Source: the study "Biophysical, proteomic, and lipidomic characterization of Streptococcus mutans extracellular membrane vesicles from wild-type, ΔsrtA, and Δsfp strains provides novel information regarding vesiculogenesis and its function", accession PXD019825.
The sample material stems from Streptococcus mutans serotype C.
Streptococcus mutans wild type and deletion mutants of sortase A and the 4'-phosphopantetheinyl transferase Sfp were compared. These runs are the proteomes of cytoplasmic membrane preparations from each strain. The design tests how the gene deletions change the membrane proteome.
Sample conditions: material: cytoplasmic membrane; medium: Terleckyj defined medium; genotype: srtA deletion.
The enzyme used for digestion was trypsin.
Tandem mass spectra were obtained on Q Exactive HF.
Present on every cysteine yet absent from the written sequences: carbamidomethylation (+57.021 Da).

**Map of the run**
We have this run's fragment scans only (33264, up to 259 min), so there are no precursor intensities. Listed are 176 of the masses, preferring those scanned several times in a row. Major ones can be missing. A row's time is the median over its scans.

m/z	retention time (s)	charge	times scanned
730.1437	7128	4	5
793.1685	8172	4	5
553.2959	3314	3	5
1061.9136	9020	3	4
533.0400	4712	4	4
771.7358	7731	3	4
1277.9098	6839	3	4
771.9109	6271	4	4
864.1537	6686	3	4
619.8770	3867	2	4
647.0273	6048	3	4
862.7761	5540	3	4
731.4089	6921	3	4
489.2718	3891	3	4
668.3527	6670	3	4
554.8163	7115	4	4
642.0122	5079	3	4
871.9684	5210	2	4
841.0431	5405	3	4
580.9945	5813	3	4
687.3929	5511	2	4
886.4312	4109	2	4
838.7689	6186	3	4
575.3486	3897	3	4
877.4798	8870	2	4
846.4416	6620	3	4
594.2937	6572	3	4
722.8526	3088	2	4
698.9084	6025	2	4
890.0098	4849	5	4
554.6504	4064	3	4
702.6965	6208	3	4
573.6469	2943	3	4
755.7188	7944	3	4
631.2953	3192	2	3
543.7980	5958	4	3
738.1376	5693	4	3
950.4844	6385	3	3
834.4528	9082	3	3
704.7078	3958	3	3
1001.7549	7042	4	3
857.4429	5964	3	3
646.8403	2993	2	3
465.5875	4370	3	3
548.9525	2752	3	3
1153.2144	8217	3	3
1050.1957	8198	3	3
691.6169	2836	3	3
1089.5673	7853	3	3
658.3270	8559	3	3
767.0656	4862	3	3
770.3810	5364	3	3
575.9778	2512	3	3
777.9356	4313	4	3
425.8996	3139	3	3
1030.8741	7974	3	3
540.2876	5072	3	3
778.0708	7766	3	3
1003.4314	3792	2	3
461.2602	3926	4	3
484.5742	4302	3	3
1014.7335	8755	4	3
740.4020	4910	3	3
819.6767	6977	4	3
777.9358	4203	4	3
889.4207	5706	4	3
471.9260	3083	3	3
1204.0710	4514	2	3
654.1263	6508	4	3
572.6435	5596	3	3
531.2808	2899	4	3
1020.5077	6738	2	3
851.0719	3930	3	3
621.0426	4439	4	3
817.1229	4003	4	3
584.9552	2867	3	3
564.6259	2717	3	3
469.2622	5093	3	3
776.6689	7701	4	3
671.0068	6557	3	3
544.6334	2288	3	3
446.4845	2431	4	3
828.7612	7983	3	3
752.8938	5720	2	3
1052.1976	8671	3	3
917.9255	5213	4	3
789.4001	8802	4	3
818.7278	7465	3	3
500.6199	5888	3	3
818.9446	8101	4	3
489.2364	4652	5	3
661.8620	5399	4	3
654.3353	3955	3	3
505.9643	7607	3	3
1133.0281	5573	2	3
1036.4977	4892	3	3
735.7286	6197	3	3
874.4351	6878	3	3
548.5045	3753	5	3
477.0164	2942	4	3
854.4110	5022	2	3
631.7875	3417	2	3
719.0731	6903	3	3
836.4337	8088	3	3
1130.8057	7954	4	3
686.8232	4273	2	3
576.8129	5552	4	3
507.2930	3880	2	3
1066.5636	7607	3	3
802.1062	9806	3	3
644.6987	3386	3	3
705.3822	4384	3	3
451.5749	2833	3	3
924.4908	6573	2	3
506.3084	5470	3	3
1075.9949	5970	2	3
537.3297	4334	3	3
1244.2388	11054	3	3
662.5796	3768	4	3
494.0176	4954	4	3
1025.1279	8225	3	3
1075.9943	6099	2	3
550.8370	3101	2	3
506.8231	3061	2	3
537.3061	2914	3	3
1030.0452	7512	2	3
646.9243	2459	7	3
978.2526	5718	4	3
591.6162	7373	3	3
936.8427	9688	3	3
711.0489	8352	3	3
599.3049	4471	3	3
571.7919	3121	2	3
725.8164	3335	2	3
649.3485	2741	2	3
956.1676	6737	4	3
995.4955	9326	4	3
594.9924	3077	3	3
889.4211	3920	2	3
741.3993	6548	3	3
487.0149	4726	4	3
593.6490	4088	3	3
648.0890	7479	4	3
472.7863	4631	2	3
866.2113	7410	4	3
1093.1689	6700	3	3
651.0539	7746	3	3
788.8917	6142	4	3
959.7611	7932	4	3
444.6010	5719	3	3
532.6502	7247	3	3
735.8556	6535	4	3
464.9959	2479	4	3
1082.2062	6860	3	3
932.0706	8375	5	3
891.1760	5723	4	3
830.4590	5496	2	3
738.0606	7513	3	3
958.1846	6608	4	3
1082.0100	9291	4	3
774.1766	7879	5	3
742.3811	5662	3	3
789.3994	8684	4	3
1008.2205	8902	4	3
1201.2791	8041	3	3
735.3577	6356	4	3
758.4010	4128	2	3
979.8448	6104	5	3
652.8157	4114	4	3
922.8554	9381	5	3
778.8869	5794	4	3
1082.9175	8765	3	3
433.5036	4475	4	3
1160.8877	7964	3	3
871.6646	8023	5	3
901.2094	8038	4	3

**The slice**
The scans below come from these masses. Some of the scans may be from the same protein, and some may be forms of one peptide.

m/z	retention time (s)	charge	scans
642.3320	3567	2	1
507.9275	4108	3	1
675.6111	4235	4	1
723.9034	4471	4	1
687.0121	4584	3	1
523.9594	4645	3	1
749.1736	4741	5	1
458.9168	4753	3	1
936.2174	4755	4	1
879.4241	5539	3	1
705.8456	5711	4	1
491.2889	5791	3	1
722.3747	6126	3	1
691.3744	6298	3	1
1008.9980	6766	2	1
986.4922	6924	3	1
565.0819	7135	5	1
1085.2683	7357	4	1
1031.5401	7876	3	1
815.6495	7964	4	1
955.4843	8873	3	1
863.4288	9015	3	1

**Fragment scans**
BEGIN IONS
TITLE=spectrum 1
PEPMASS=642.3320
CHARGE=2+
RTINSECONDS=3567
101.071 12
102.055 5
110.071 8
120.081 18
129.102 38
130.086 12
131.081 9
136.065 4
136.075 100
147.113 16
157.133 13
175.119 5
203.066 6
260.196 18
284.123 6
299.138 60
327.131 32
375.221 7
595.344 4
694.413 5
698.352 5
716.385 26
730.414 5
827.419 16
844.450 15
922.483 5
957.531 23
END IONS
ID: YYLQGNGIDLK - 90%
Source protein: UPF0297 protein SMU_2079c (SMU_2079c, Q8DRX7)
Peak assignments:
101.071 → Q immonium
129.102 → y1-18
130.086 → y1-17
136.075 → Y immonium
147.113 → y1
260.196 → y2
299.138 → a2
327.131 → b2
375.221 → y3
716.385 → y7
827.419 → y8-17
844.450 → y8
957.531 → y9

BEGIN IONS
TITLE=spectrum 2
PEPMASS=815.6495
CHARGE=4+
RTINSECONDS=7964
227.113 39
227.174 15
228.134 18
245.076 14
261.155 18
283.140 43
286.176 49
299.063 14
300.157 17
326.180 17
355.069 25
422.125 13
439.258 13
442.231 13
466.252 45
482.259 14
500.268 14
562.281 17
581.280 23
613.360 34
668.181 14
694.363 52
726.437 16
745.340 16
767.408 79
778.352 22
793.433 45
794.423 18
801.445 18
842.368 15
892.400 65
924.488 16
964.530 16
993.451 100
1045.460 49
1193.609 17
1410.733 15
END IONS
ID: not identified
A peptide near this m/z would explain some peaks: LGLSEIIVAEAENLTNTDSDVNK (3+, m/z 815.75): y2 261.155, b5 500.268, y5 562.281, b6 613.360, b7 726.437, y8 892.400, y9 993.451

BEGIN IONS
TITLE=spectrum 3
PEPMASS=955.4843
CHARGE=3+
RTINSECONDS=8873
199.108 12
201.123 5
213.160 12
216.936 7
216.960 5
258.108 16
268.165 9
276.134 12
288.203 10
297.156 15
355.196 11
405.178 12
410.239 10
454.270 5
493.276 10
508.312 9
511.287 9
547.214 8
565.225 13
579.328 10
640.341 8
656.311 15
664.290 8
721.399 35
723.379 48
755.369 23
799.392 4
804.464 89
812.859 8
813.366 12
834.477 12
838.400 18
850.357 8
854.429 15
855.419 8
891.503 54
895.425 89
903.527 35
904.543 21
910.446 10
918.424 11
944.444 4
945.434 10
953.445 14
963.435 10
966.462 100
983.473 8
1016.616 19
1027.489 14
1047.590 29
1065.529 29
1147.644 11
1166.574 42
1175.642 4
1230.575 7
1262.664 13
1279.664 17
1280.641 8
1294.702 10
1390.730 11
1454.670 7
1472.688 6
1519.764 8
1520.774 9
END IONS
ID: SGDSFAVADLPGLIEGASQGVGLGTQFLR selected as M+2 - 90%
Source protein: GTPase Obg (obg, Q8DUU2)
Peak assignments:
258.108 → int EGA
268.165 → int LPG
288.203 → y2
547.214 → b6-18
565.225 → b6
579.328 → y11-18(2+)
664.290 → b7
721.399 → y6
834.477 → y7
850.357 → b9
891.503 → y8
945.434 → b10-18
963.435 → b10
1047.590 → y10
1175.642 → y11
1230.575 → b13
1262.664 → y12
1390.730 → y14
1519.764 → y15
1520.774 → y15 iso1

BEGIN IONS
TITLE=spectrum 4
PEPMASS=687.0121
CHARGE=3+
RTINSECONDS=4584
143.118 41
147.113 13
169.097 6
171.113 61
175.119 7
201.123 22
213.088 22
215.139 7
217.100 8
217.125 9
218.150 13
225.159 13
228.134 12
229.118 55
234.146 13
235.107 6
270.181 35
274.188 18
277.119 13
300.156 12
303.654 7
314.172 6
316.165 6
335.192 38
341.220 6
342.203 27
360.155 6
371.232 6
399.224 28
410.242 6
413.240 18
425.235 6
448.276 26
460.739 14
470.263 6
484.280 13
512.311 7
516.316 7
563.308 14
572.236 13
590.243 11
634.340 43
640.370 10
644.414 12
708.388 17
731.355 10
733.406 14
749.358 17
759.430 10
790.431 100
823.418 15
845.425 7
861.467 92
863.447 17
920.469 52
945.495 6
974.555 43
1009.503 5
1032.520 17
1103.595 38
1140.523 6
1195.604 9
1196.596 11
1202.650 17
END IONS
ID: unassigned
A peptide near this m/z would explain some peaks: AVVELAGVADITSK (2+, m/z 686.89): y1 147.113, b2 171.113, y2 234.146, b3 270.181, y3 335.192, b4 399.224, y4 448.276, b5 512.311, y6 634.340, b7 640.370, y7 733.406, y8 790.431, y9 861.467, y10 974.555, y11 1103.595

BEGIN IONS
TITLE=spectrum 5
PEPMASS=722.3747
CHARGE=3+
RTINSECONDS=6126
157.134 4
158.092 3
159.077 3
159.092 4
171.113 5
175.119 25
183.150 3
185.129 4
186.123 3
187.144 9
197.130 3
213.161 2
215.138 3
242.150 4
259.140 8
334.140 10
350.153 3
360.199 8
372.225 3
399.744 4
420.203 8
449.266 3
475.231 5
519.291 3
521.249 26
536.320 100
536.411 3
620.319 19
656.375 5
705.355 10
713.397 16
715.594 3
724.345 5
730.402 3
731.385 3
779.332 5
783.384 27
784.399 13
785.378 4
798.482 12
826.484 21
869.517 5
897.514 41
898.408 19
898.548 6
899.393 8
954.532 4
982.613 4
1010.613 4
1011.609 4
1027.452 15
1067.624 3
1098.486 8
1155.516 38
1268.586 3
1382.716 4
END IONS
ID: ASDRLIGIALGAEDYVTNMR - 99%
Source protein: Citrate lyase subunit beta (citE, A0AAX1K3W3)
Peak assignments:
157.134 → int IA-28
158.092 → y1-17
159.077 → b2
171.113 → int IG
175.119 → y1
185.129 → int IA
242.150 → int GIA
420.203 → y3
449.266 → b9(2+)
521.249 → y4
620.319 → y5
656.375 → b6
713.397 → b7
783.384 → y6
798.482 → a8
826.484 → b8
869.517 → a9
897.514 → b9
898.408 → y7
1010.613 → b10
1011.609 → b10 iso1
1027.452 → y8
1067.624 → b11
1098.486 → y9
1155.516 → y10
1268.586 → y11
1382.716 → b14

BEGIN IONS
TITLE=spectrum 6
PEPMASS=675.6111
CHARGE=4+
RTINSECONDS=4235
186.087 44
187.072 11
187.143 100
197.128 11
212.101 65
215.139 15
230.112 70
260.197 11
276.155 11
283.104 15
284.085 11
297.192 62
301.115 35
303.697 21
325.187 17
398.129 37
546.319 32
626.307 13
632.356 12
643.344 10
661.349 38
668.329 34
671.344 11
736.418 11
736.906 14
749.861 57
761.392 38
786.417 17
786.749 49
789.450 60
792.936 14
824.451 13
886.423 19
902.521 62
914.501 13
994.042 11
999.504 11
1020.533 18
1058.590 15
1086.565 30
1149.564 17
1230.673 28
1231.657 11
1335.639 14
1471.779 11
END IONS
ID: GATIGQDASADKILQNDVIKDTNAIK - 99%
Source protein: ABC transporter, periplasmic ferrichrome-binding protein (SMU_998, Q8DUD7)
Peak assignments:
186.087 → int GQ
187.072 → int DA
187.143 → int TI-28
197.128 → int TI-18
212.101 → b3-18
215.139 → int TI
230.112 → b3
260.197 → y2
301.115 → int GQD
325.187 → b4-18
546.319 → y5
643.344 → y6-18
661.349 → y6
671.344 → b14(2+)
736.418 → y13(2+)
786.417 → y22(3+)
789.450 → y7
792.936 → y14(2+)
902.521 → y8
914.501 → y16(2+)
1020.533 → y19-17(2+)
1086.565 → y20(2+)
1230.673 → y11
1471.779 → y13

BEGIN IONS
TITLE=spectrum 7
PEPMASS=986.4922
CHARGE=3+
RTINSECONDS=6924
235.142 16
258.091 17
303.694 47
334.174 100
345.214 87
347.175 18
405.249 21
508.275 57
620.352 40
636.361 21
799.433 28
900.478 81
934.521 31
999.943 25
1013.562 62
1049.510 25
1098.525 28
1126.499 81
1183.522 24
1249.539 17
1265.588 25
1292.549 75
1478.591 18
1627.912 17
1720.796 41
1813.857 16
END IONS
ID: unassigned
A peptide near this m/z would explain some peaks: LGYVSLEFAQQSNDDYLLTYKYPTK (3+, m/z 986.16): b3 334.174, y3 345.214, y4 508.275, y6 799.433, y7 900.478, y8 1013.562

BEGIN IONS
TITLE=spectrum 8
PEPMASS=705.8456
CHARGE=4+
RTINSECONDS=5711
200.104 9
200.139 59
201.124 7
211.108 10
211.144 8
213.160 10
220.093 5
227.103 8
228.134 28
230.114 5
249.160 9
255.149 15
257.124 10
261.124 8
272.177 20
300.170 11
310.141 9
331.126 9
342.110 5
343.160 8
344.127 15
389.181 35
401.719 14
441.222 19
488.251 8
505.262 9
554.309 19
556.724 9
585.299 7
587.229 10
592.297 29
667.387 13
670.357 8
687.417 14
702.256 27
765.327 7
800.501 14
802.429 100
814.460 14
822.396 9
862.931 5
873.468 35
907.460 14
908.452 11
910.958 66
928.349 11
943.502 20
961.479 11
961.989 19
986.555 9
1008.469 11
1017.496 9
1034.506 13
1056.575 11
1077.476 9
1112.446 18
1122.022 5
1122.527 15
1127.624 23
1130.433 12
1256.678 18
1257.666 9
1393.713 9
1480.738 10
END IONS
ID: NLDTAGAQQTPGWSHEALEFLIHER - 99%
Source protein: Cyclase (SMU_1172c, Q8DTY8)
Peak assignments:
200.104 → int AGA
200.139 → a2
211.108 → b2-17
228.134 → b2
230.114 → int TAG
257.124 → int GAQ
343.160 → b3
441.222 → y3
554.309 → y4
667.387 → y5
814.460 → y6
910.958 → y15(2+)
943.502 → y7
961.479 → y16(2+)
961.989 → y16(2+) iso1
1056.575 → y8
1127.624 → y9
1256.678 → y10
1393.713 → y11
1480.738 → y12

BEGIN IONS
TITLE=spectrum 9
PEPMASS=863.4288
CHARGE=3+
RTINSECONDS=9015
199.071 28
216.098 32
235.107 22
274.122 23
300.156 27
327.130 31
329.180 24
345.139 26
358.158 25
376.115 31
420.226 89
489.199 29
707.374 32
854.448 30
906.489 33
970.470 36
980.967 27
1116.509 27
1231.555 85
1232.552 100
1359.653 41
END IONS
ID: GIESQLIEDMLKDFDFSSICIK - 90%
Source protein: Regulatory protein RecX (recX, Q8DSK2)
Peak assignments:
216.098 → int SQ
235.107 → int FS
274.122 → int IC
300.156 → b3
327.130 → int ESQ-18
329.180 → int SQL
345.139 → int ESQ
358.158 → int IED
376.115 → int EDM
420.226 → y3
489.199 → int IEDM
707.374 → y6
854.448 → y7
980.967 → y16(2+)
1116.509 → b10
1231.555 → y10
1232.552 → y10 iso1
1359.653 → y11

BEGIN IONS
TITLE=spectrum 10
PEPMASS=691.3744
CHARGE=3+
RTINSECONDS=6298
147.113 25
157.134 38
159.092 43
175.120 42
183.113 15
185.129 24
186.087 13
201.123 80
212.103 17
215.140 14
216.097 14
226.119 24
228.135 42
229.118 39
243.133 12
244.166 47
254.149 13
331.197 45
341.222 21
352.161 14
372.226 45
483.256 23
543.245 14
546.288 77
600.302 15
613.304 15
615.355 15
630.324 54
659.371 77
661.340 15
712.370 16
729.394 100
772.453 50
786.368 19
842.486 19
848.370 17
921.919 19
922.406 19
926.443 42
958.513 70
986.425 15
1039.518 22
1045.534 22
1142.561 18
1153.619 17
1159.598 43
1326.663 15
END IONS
ID: NPSALFVIANSGELLSQSPK - 99%
Source protein: ABC transporter, periplasmic ferrichrome-binding protein (SMU_998, Q8DUD7)
Peak assignments:
147.113 → y1
157.134 → int AL-28
183.113 → int LS-18
185.129 → int AL
186.087 → int AN
201.123 → int LS
212.103 → b2
215.140 → int EL-28
216.097 → int SQ
243.133 → int EL
244.166 → y2
331.197 → y3
352.161 → b4-18
483.256 → b5
546.288 → y5
613.304 → b6-17
615.355 → int PSALFV
630.324 → b6
659.371 → y6
712.370 → b7-17
729.394 → b7
772.453 → y7
842.486 → b8
958.513 → y9
1142.561 → y11-17
1159.598 → y11

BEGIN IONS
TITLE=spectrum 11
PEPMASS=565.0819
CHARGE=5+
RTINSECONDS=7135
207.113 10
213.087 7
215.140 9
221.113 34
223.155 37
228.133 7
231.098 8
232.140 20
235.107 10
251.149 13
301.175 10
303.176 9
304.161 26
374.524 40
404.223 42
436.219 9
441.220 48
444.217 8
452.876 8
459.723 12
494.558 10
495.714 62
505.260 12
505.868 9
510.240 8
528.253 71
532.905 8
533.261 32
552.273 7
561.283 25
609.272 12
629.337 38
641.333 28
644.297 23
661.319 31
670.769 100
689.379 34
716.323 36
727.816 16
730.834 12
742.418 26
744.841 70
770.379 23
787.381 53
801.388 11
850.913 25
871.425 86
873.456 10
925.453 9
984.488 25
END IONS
ID: NLDTAGAQQTPGWSHEALEFLIHER selected as M+1 - 35%
Source protein: Cyclase (SMU_1172c, Q8DTY8), if the peptide is right
Peak assignments:
221.113 → y3(2+)
228.133 → b2
304.161 → y2
441.220 → y3
444.217 → b4
561.283 → precursor-18(5+)
641.333 → y16(3+)

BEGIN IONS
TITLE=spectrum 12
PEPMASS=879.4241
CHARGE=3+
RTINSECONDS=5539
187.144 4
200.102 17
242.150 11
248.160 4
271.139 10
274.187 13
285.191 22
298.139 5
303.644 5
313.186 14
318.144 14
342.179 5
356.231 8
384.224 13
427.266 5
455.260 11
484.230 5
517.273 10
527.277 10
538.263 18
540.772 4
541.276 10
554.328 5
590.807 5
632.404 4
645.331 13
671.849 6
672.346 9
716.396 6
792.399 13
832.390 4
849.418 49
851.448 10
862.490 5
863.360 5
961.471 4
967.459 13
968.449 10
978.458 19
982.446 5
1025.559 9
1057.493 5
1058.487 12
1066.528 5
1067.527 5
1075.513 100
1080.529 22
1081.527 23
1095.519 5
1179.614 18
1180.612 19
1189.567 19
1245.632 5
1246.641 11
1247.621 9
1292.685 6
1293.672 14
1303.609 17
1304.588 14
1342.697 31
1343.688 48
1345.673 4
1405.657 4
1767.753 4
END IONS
ID: AAGIAAVDTVYSDVNNPEGFQNEVR - 99%
Source protein: Citrate lyase subunit beta (citE, A0AAX1K3W3)
Peak assignments:
200.102 → b3
242.150 → int AGI
274.187 → y2
285.191 → a4
313.186 → b4
356.231 → a5
384.224 → b5
427.266 → a6
455.260 → b6
517.273 → y4
538.263 → y9(2+)
554.328 → b7
645.331 → y5
792.399 → y6
832.390 → y7-17
849.418 → y7
978.458 → y8
1057.493 → y9-18
1058.487 → y9-17
1075.513 → y9
1189.567 → y10
1303.609 → y11

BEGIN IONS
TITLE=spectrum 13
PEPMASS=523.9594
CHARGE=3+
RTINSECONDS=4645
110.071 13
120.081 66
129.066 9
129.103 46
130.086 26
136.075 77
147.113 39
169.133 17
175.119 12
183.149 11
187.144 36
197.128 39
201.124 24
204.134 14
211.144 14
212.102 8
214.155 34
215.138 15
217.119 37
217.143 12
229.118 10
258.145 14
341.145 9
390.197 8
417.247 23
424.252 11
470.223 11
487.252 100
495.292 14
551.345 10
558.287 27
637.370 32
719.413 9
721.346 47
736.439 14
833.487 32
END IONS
ID: QIPLVNAIYAPNEK - 99%
Source protein: Citrate lyase subunit beta (citE, A0AAX1K3W3)
Peak assignments:
129.103 → y1-18
130.086 → y1-17
136.075 → Y immonium
147.113 → y1
183.149 → int IP-28
211.144 → int IP
212.102 → int PN
214.155 → a2
258.145 → y2-18
341.145 → int PNE
390.197 → y3
424.252 → int PLVN
470.223 → y4-17
487.252 → y4
495.292 → int PLVNA
551.345 → b5
558.287 → y5
719.413 → b7-17
721.346 → y6
736.439 → b7

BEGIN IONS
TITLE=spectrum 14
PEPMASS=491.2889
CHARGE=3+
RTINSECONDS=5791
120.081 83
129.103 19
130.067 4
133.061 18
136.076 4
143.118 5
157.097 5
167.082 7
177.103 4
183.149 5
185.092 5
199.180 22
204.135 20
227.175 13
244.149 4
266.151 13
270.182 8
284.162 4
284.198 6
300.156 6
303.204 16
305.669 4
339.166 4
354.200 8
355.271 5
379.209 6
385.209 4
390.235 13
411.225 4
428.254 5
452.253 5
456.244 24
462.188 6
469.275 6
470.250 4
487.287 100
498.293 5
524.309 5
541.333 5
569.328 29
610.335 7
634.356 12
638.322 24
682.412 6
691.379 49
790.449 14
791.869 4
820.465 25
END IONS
ID: ILADVGLVGFPSVGK - 99%
Source protein: GTPase Obg (obg, Q8DUU2)
Peak assignments:
120.081 → F immonium
129.103 → y1-18
157.097 → int VG
167.082 → int PS-18
185.092 → int PS
199.180 → a2
204.135 → y2
227.175 → b2
244.149 → y5(2+)
266.151 → int PSV-18
270.182 → int VGL
284.162 → int PSV
300.156 → int LAD
303.204 → y3
385.209 → int DVGL
390.235 → y4
469.275 → y5-18
487.287 → y5
541.333 → a6
569.328 → b6
634.356 → y6
682.412 → b7
691.379 → y7
790.449 → y8

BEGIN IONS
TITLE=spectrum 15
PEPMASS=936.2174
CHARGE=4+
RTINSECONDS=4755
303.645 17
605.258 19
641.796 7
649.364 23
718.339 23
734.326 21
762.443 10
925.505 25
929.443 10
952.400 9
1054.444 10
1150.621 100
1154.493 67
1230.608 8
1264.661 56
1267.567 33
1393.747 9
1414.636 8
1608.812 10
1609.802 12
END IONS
ID: AVNEGDKVSTHGSPVSYEYISEKNPQYLFVLDR - 90%
Source protein: ABC transporter, periplasmic ferrichrome-binding protein (SMU_998, Q8DUD7)
Peak assignments:
641.796 → b13(2+)
649.364 → y5
762.443 → y6
925.505 → y7
929.443 → b18(2+)
1150.621 → y9
1230.608 → y20(2+)
1264.661 → y10
1608.812 → y13
1609.802 → y13 iso1

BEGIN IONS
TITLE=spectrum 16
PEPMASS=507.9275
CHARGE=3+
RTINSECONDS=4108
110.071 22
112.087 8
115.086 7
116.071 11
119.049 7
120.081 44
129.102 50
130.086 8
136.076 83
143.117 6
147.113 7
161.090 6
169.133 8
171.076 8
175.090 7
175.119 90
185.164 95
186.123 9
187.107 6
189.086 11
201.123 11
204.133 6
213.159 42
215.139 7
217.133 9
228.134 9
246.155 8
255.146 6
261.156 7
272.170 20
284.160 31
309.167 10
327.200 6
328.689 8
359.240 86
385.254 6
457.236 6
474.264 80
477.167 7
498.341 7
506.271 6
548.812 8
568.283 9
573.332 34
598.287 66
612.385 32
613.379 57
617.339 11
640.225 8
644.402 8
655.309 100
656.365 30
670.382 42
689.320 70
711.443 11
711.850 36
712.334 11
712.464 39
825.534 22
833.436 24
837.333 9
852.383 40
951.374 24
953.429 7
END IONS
ID: unidentified

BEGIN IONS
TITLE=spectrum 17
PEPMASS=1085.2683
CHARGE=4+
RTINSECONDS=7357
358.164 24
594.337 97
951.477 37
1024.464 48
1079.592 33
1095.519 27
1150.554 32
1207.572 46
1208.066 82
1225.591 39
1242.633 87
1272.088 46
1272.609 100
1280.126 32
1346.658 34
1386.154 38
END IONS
ID: GFSYQEAQIALEDLDIENNSENEEELIYKELDKQYR selected as M+2 - 90%
Source protein: Regulatory protein RecX (recX, Q8DSK2)
Peak assignments:
594.337 → y4
951.477 → y7
1024.464 → b9
1079.592 → y8
1095.519 → b10
1150.554 → y18(2+)
1207.572 → y19(2+)
1208.066 → y19(2+) iso1
1242.633 → y9
1272.088 → y20(2+)
1386.154 → y22(2+)

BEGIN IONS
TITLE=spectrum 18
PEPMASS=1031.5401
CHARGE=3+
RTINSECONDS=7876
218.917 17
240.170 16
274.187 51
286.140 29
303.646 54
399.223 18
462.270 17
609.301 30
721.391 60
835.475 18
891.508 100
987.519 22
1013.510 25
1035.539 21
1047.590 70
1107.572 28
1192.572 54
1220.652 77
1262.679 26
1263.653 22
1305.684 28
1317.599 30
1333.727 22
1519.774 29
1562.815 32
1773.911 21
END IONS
ID: TKSGDSFAVADLPGLIEGASQGVGLGTQFLR selected as M+1 - 60%
Source protein: GTPase Obg (obg, Q8DUU2), if the peptide is right
Peak assignments:
286.140 → int VAD
399.223 → int VADL
721.391 → y6
891.508 → y8
1047.590 → y10
1192.572 → b12
1262.679 → y12
1333.727 → y13
1519.774 → y15

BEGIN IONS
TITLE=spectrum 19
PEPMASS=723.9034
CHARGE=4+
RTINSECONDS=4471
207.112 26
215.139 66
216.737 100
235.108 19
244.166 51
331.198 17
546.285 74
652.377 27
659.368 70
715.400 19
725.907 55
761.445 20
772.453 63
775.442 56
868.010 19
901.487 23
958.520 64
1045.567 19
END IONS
Relative to scan 10, this peptide measures about 820.48 Da heavier. The peaks in common include scan 10's y2, y3, y5, y6, y7 and y9.
ID: TKVNHLKNPSALFVIANSGELLSQSPK - 90%
Source protein: ABC transporter, periplasmic ferrichrome-binding protein (SMU_998, Q8DUD7)
Peak assignments:
244.166 → y2
331.198 → y3
546.285 → y5
652.377 → b12(2+)
659.368 → y6
725.907 → b13(2+)
772.453 → y7
775.442 → b14(2+)
901.487 → y8
958.520 → y9
1045.567 → y10

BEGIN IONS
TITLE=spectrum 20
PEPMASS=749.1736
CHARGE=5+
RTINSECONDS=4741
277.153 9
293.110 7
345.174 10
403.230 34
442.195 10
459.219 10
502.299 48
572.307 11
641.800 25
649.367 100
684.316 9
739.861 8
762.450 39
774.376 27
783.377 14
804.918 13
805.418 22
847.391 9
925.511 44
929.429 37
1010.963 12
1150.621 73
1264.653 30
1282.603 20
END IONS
The same neutral mass as scan 15, in a different charge state and at about the same time. Shared peaks include scan 15's b13(2+), b18(2+), y5, y6, y7, y9 and y10.
ID: AVNEGDKVSTHGSPVSYEYISEKNPQYLFVLDR - 90%
Source protein: ABC transporter, periplasmic ferrichrome-binding protein (SMU_998, Q8DUD7)
Peak assignments:
277.153 → int YI
293.110 → int YE
345.174 → int SEK
403.230 → y3
459.219 → int SEKN
502.299 → y4
641.800 → b13(2+)
649.367 → y5
739.861 → b15(2+)
762.450 → y6
774.376 → b16-18(2+)
783.377 → b16(2+)
804.918 → y13(2+)
805.418 → y13(2+) iso1
925.511 → y7
929.429 → b18(2+)
1010.963 → b19(2+)
1150.621 → y9
1264.653 → y10
1282.603 → b13

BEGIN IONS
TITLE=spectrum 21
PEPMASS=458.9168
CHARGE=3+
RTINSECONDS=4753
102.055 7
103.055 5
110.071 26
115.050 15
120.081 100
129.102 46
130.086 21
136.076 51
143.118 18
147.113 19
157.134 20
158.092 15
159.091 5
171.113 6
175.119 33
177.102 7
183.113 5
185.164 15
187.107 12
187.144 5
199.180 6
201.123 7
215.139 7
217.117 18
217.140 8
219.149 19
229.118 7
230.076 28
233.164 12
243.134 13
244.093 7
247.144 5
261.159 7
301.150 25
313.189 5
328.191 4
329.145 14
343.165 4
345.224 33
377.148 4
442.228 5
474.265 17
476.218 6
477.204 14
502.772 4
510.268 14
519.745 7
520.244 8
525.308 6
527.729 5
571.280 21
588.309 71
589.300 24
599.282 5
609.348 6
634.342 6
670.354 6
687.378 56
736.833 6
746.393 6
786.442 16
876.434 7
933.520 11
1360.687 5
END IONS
ID: GGDVIFVVNEGLR - 99%
Source protein: GTPase Obg (obg, Q8DUU2)
Peak assignments:
102.055 → E immonium
115.050 → b2
120.081 → F immonium
143.118 → int GL-28
158.092 → y1-17
171.113 → int GL
175.119 → y1
219.149 → int FV-28
230.076 → b3
233.164 → int IF-28
244.093 → int NE
247.144 → int FV
261.159 → int IF
301.150 → a4
313.189 → int VVN
329.145 → b4
345.224 → y3
442.228 → b5
474.265 → y4
571.280 → b6-18
588.309 → y5
589.300 → b6
670.354 → b7-18
687.378 → y6
786.442 → y7
933.520 → y8

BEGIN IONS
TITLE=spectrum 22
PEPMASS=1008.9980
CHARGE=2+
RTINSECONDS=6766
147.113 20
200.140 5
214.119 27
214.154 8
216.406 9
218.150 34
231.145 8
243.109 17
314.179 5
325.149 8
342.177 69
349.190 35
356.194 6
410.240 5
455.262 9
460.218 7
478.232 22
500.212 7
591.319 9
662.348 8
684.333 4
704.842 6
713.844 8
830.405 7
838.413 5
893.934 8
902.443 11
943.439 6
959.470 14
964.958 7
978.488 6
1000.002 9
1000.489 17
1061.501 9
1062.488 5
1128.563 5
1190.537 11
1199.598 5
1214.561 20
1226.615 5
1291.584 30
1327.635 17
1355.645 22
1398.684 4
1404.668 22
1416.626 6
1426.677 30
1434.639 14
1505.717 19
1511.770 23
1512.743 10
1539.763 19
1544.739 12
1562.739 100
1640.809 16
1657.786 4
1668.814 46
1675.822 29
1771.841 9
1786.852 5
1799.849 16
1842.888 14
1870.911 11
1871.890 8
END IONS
ID: no reliable match

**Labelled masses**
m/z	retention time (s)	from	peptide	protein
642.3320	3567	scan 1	YYLQGNGIDLK	SMU_2079c
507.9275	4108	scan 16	unknown	-
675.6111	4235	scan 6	GATIGQDASADKILQNDVIKDTNAIK	ABC transporter, periplasmic ferrichrome-binding protein (Q8DUD7)
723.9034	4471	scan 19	TKVNHLKNPSALFVIANSGELLSQSPK	ABC transporter, periplasmic ferrichrome-binding protein (Q8DUD7)
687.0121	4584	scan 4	unknown	-
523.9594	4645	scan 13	QIPLVNAIYAPNEK	citE
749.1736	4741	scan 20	AVNEGDKVSTHGSPVSYEYISEKNPQYLFVLDR	ABC transporter, periplasmic ferrichrome-binding protein (Q8DUD7)
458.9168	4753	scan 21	GGDVIFVVNEGLR	obg
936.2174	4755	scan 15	AVNEGDKVSTHGSPVSYEYISEKNPQYLFVLDR	ABC transporter, periplasmic ferrichrome-binding protein (Q8DUD7)
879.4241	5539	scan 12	AAGIAAVDTVYSDVNNPEGFQNEVR	citE
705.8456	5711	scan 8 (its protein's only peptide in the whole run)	NLDTAGAQQTPGWSHEALEFLIHER	Cyclase (Q8DTY8) (rests on one peptide)
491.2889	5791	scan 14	ILADVGLVGFPSVGK	obg
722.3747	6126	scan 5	ASDRLIGIALGAEDYVTNMR	citE
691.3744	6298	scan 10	NPSALFVIANSGELLSQSPK	ABC transporter, periplasmic ferrichrome-binding protein (Q8DUD7)
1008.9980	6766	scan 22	unknown	-
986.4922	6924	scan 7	unknown	-
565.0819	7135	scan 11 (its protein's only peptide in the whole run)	NLDTAGAQQTPGWSHEALEFLIHER selected as M+1 (only a guess)	Cyclase (Q8DTY8), if the peptide is right (rests on one peptide)
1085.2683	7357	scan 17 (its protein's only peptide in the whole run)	GFSYQEAQIALEDLDIENNSENEEELIYKELDKQYR selected as M+2	recX (rests on one peptide)
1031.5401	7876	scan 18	TKSGDSFAVADLPGLIEGASQGVGLGTQFLR selected as M+1 (uncertain)	obg, if the peptide is right
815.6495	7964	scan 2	unknown	-
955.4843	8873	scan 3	SGDSFAVADLPGLIEGASQGVGLGTQFLR selected as M+2	obg
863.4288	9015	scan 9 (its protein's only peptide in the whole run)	GIESQLIEDMLKDFDFSSICIK	recX (rests on one peptide)

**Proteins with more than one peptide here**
- Scans 3, 14 and 21: 3 peptides of GTPase Obg (obg, Q8DUU2). These scans cover residues 43-55, 159-173 and 206-234 of its 436 residues. Scan 18 may belong here too.
- Scans 5, 12 and 13: 3 peptides of Citrate lyase subunit beta (citE, A0AAX1K3W3). These scans cover residues 143-162, 185-209 and 226-239 of its 300 residues.
- Scans 6, 10, 15, 19 and 20: 4 peptides of ABC transporter, periplasmic ferrichrome-binding protein (SMU_998, Q8DUD7). These scans cover residues 206-232 and 246-304 of its 340 residues.
- Scans 9 and 17: 2 peptides of Regulatory protein RecX (recX, Q8DSK2). These scans cover residues 135-156 and 186-221 of its 258 residues.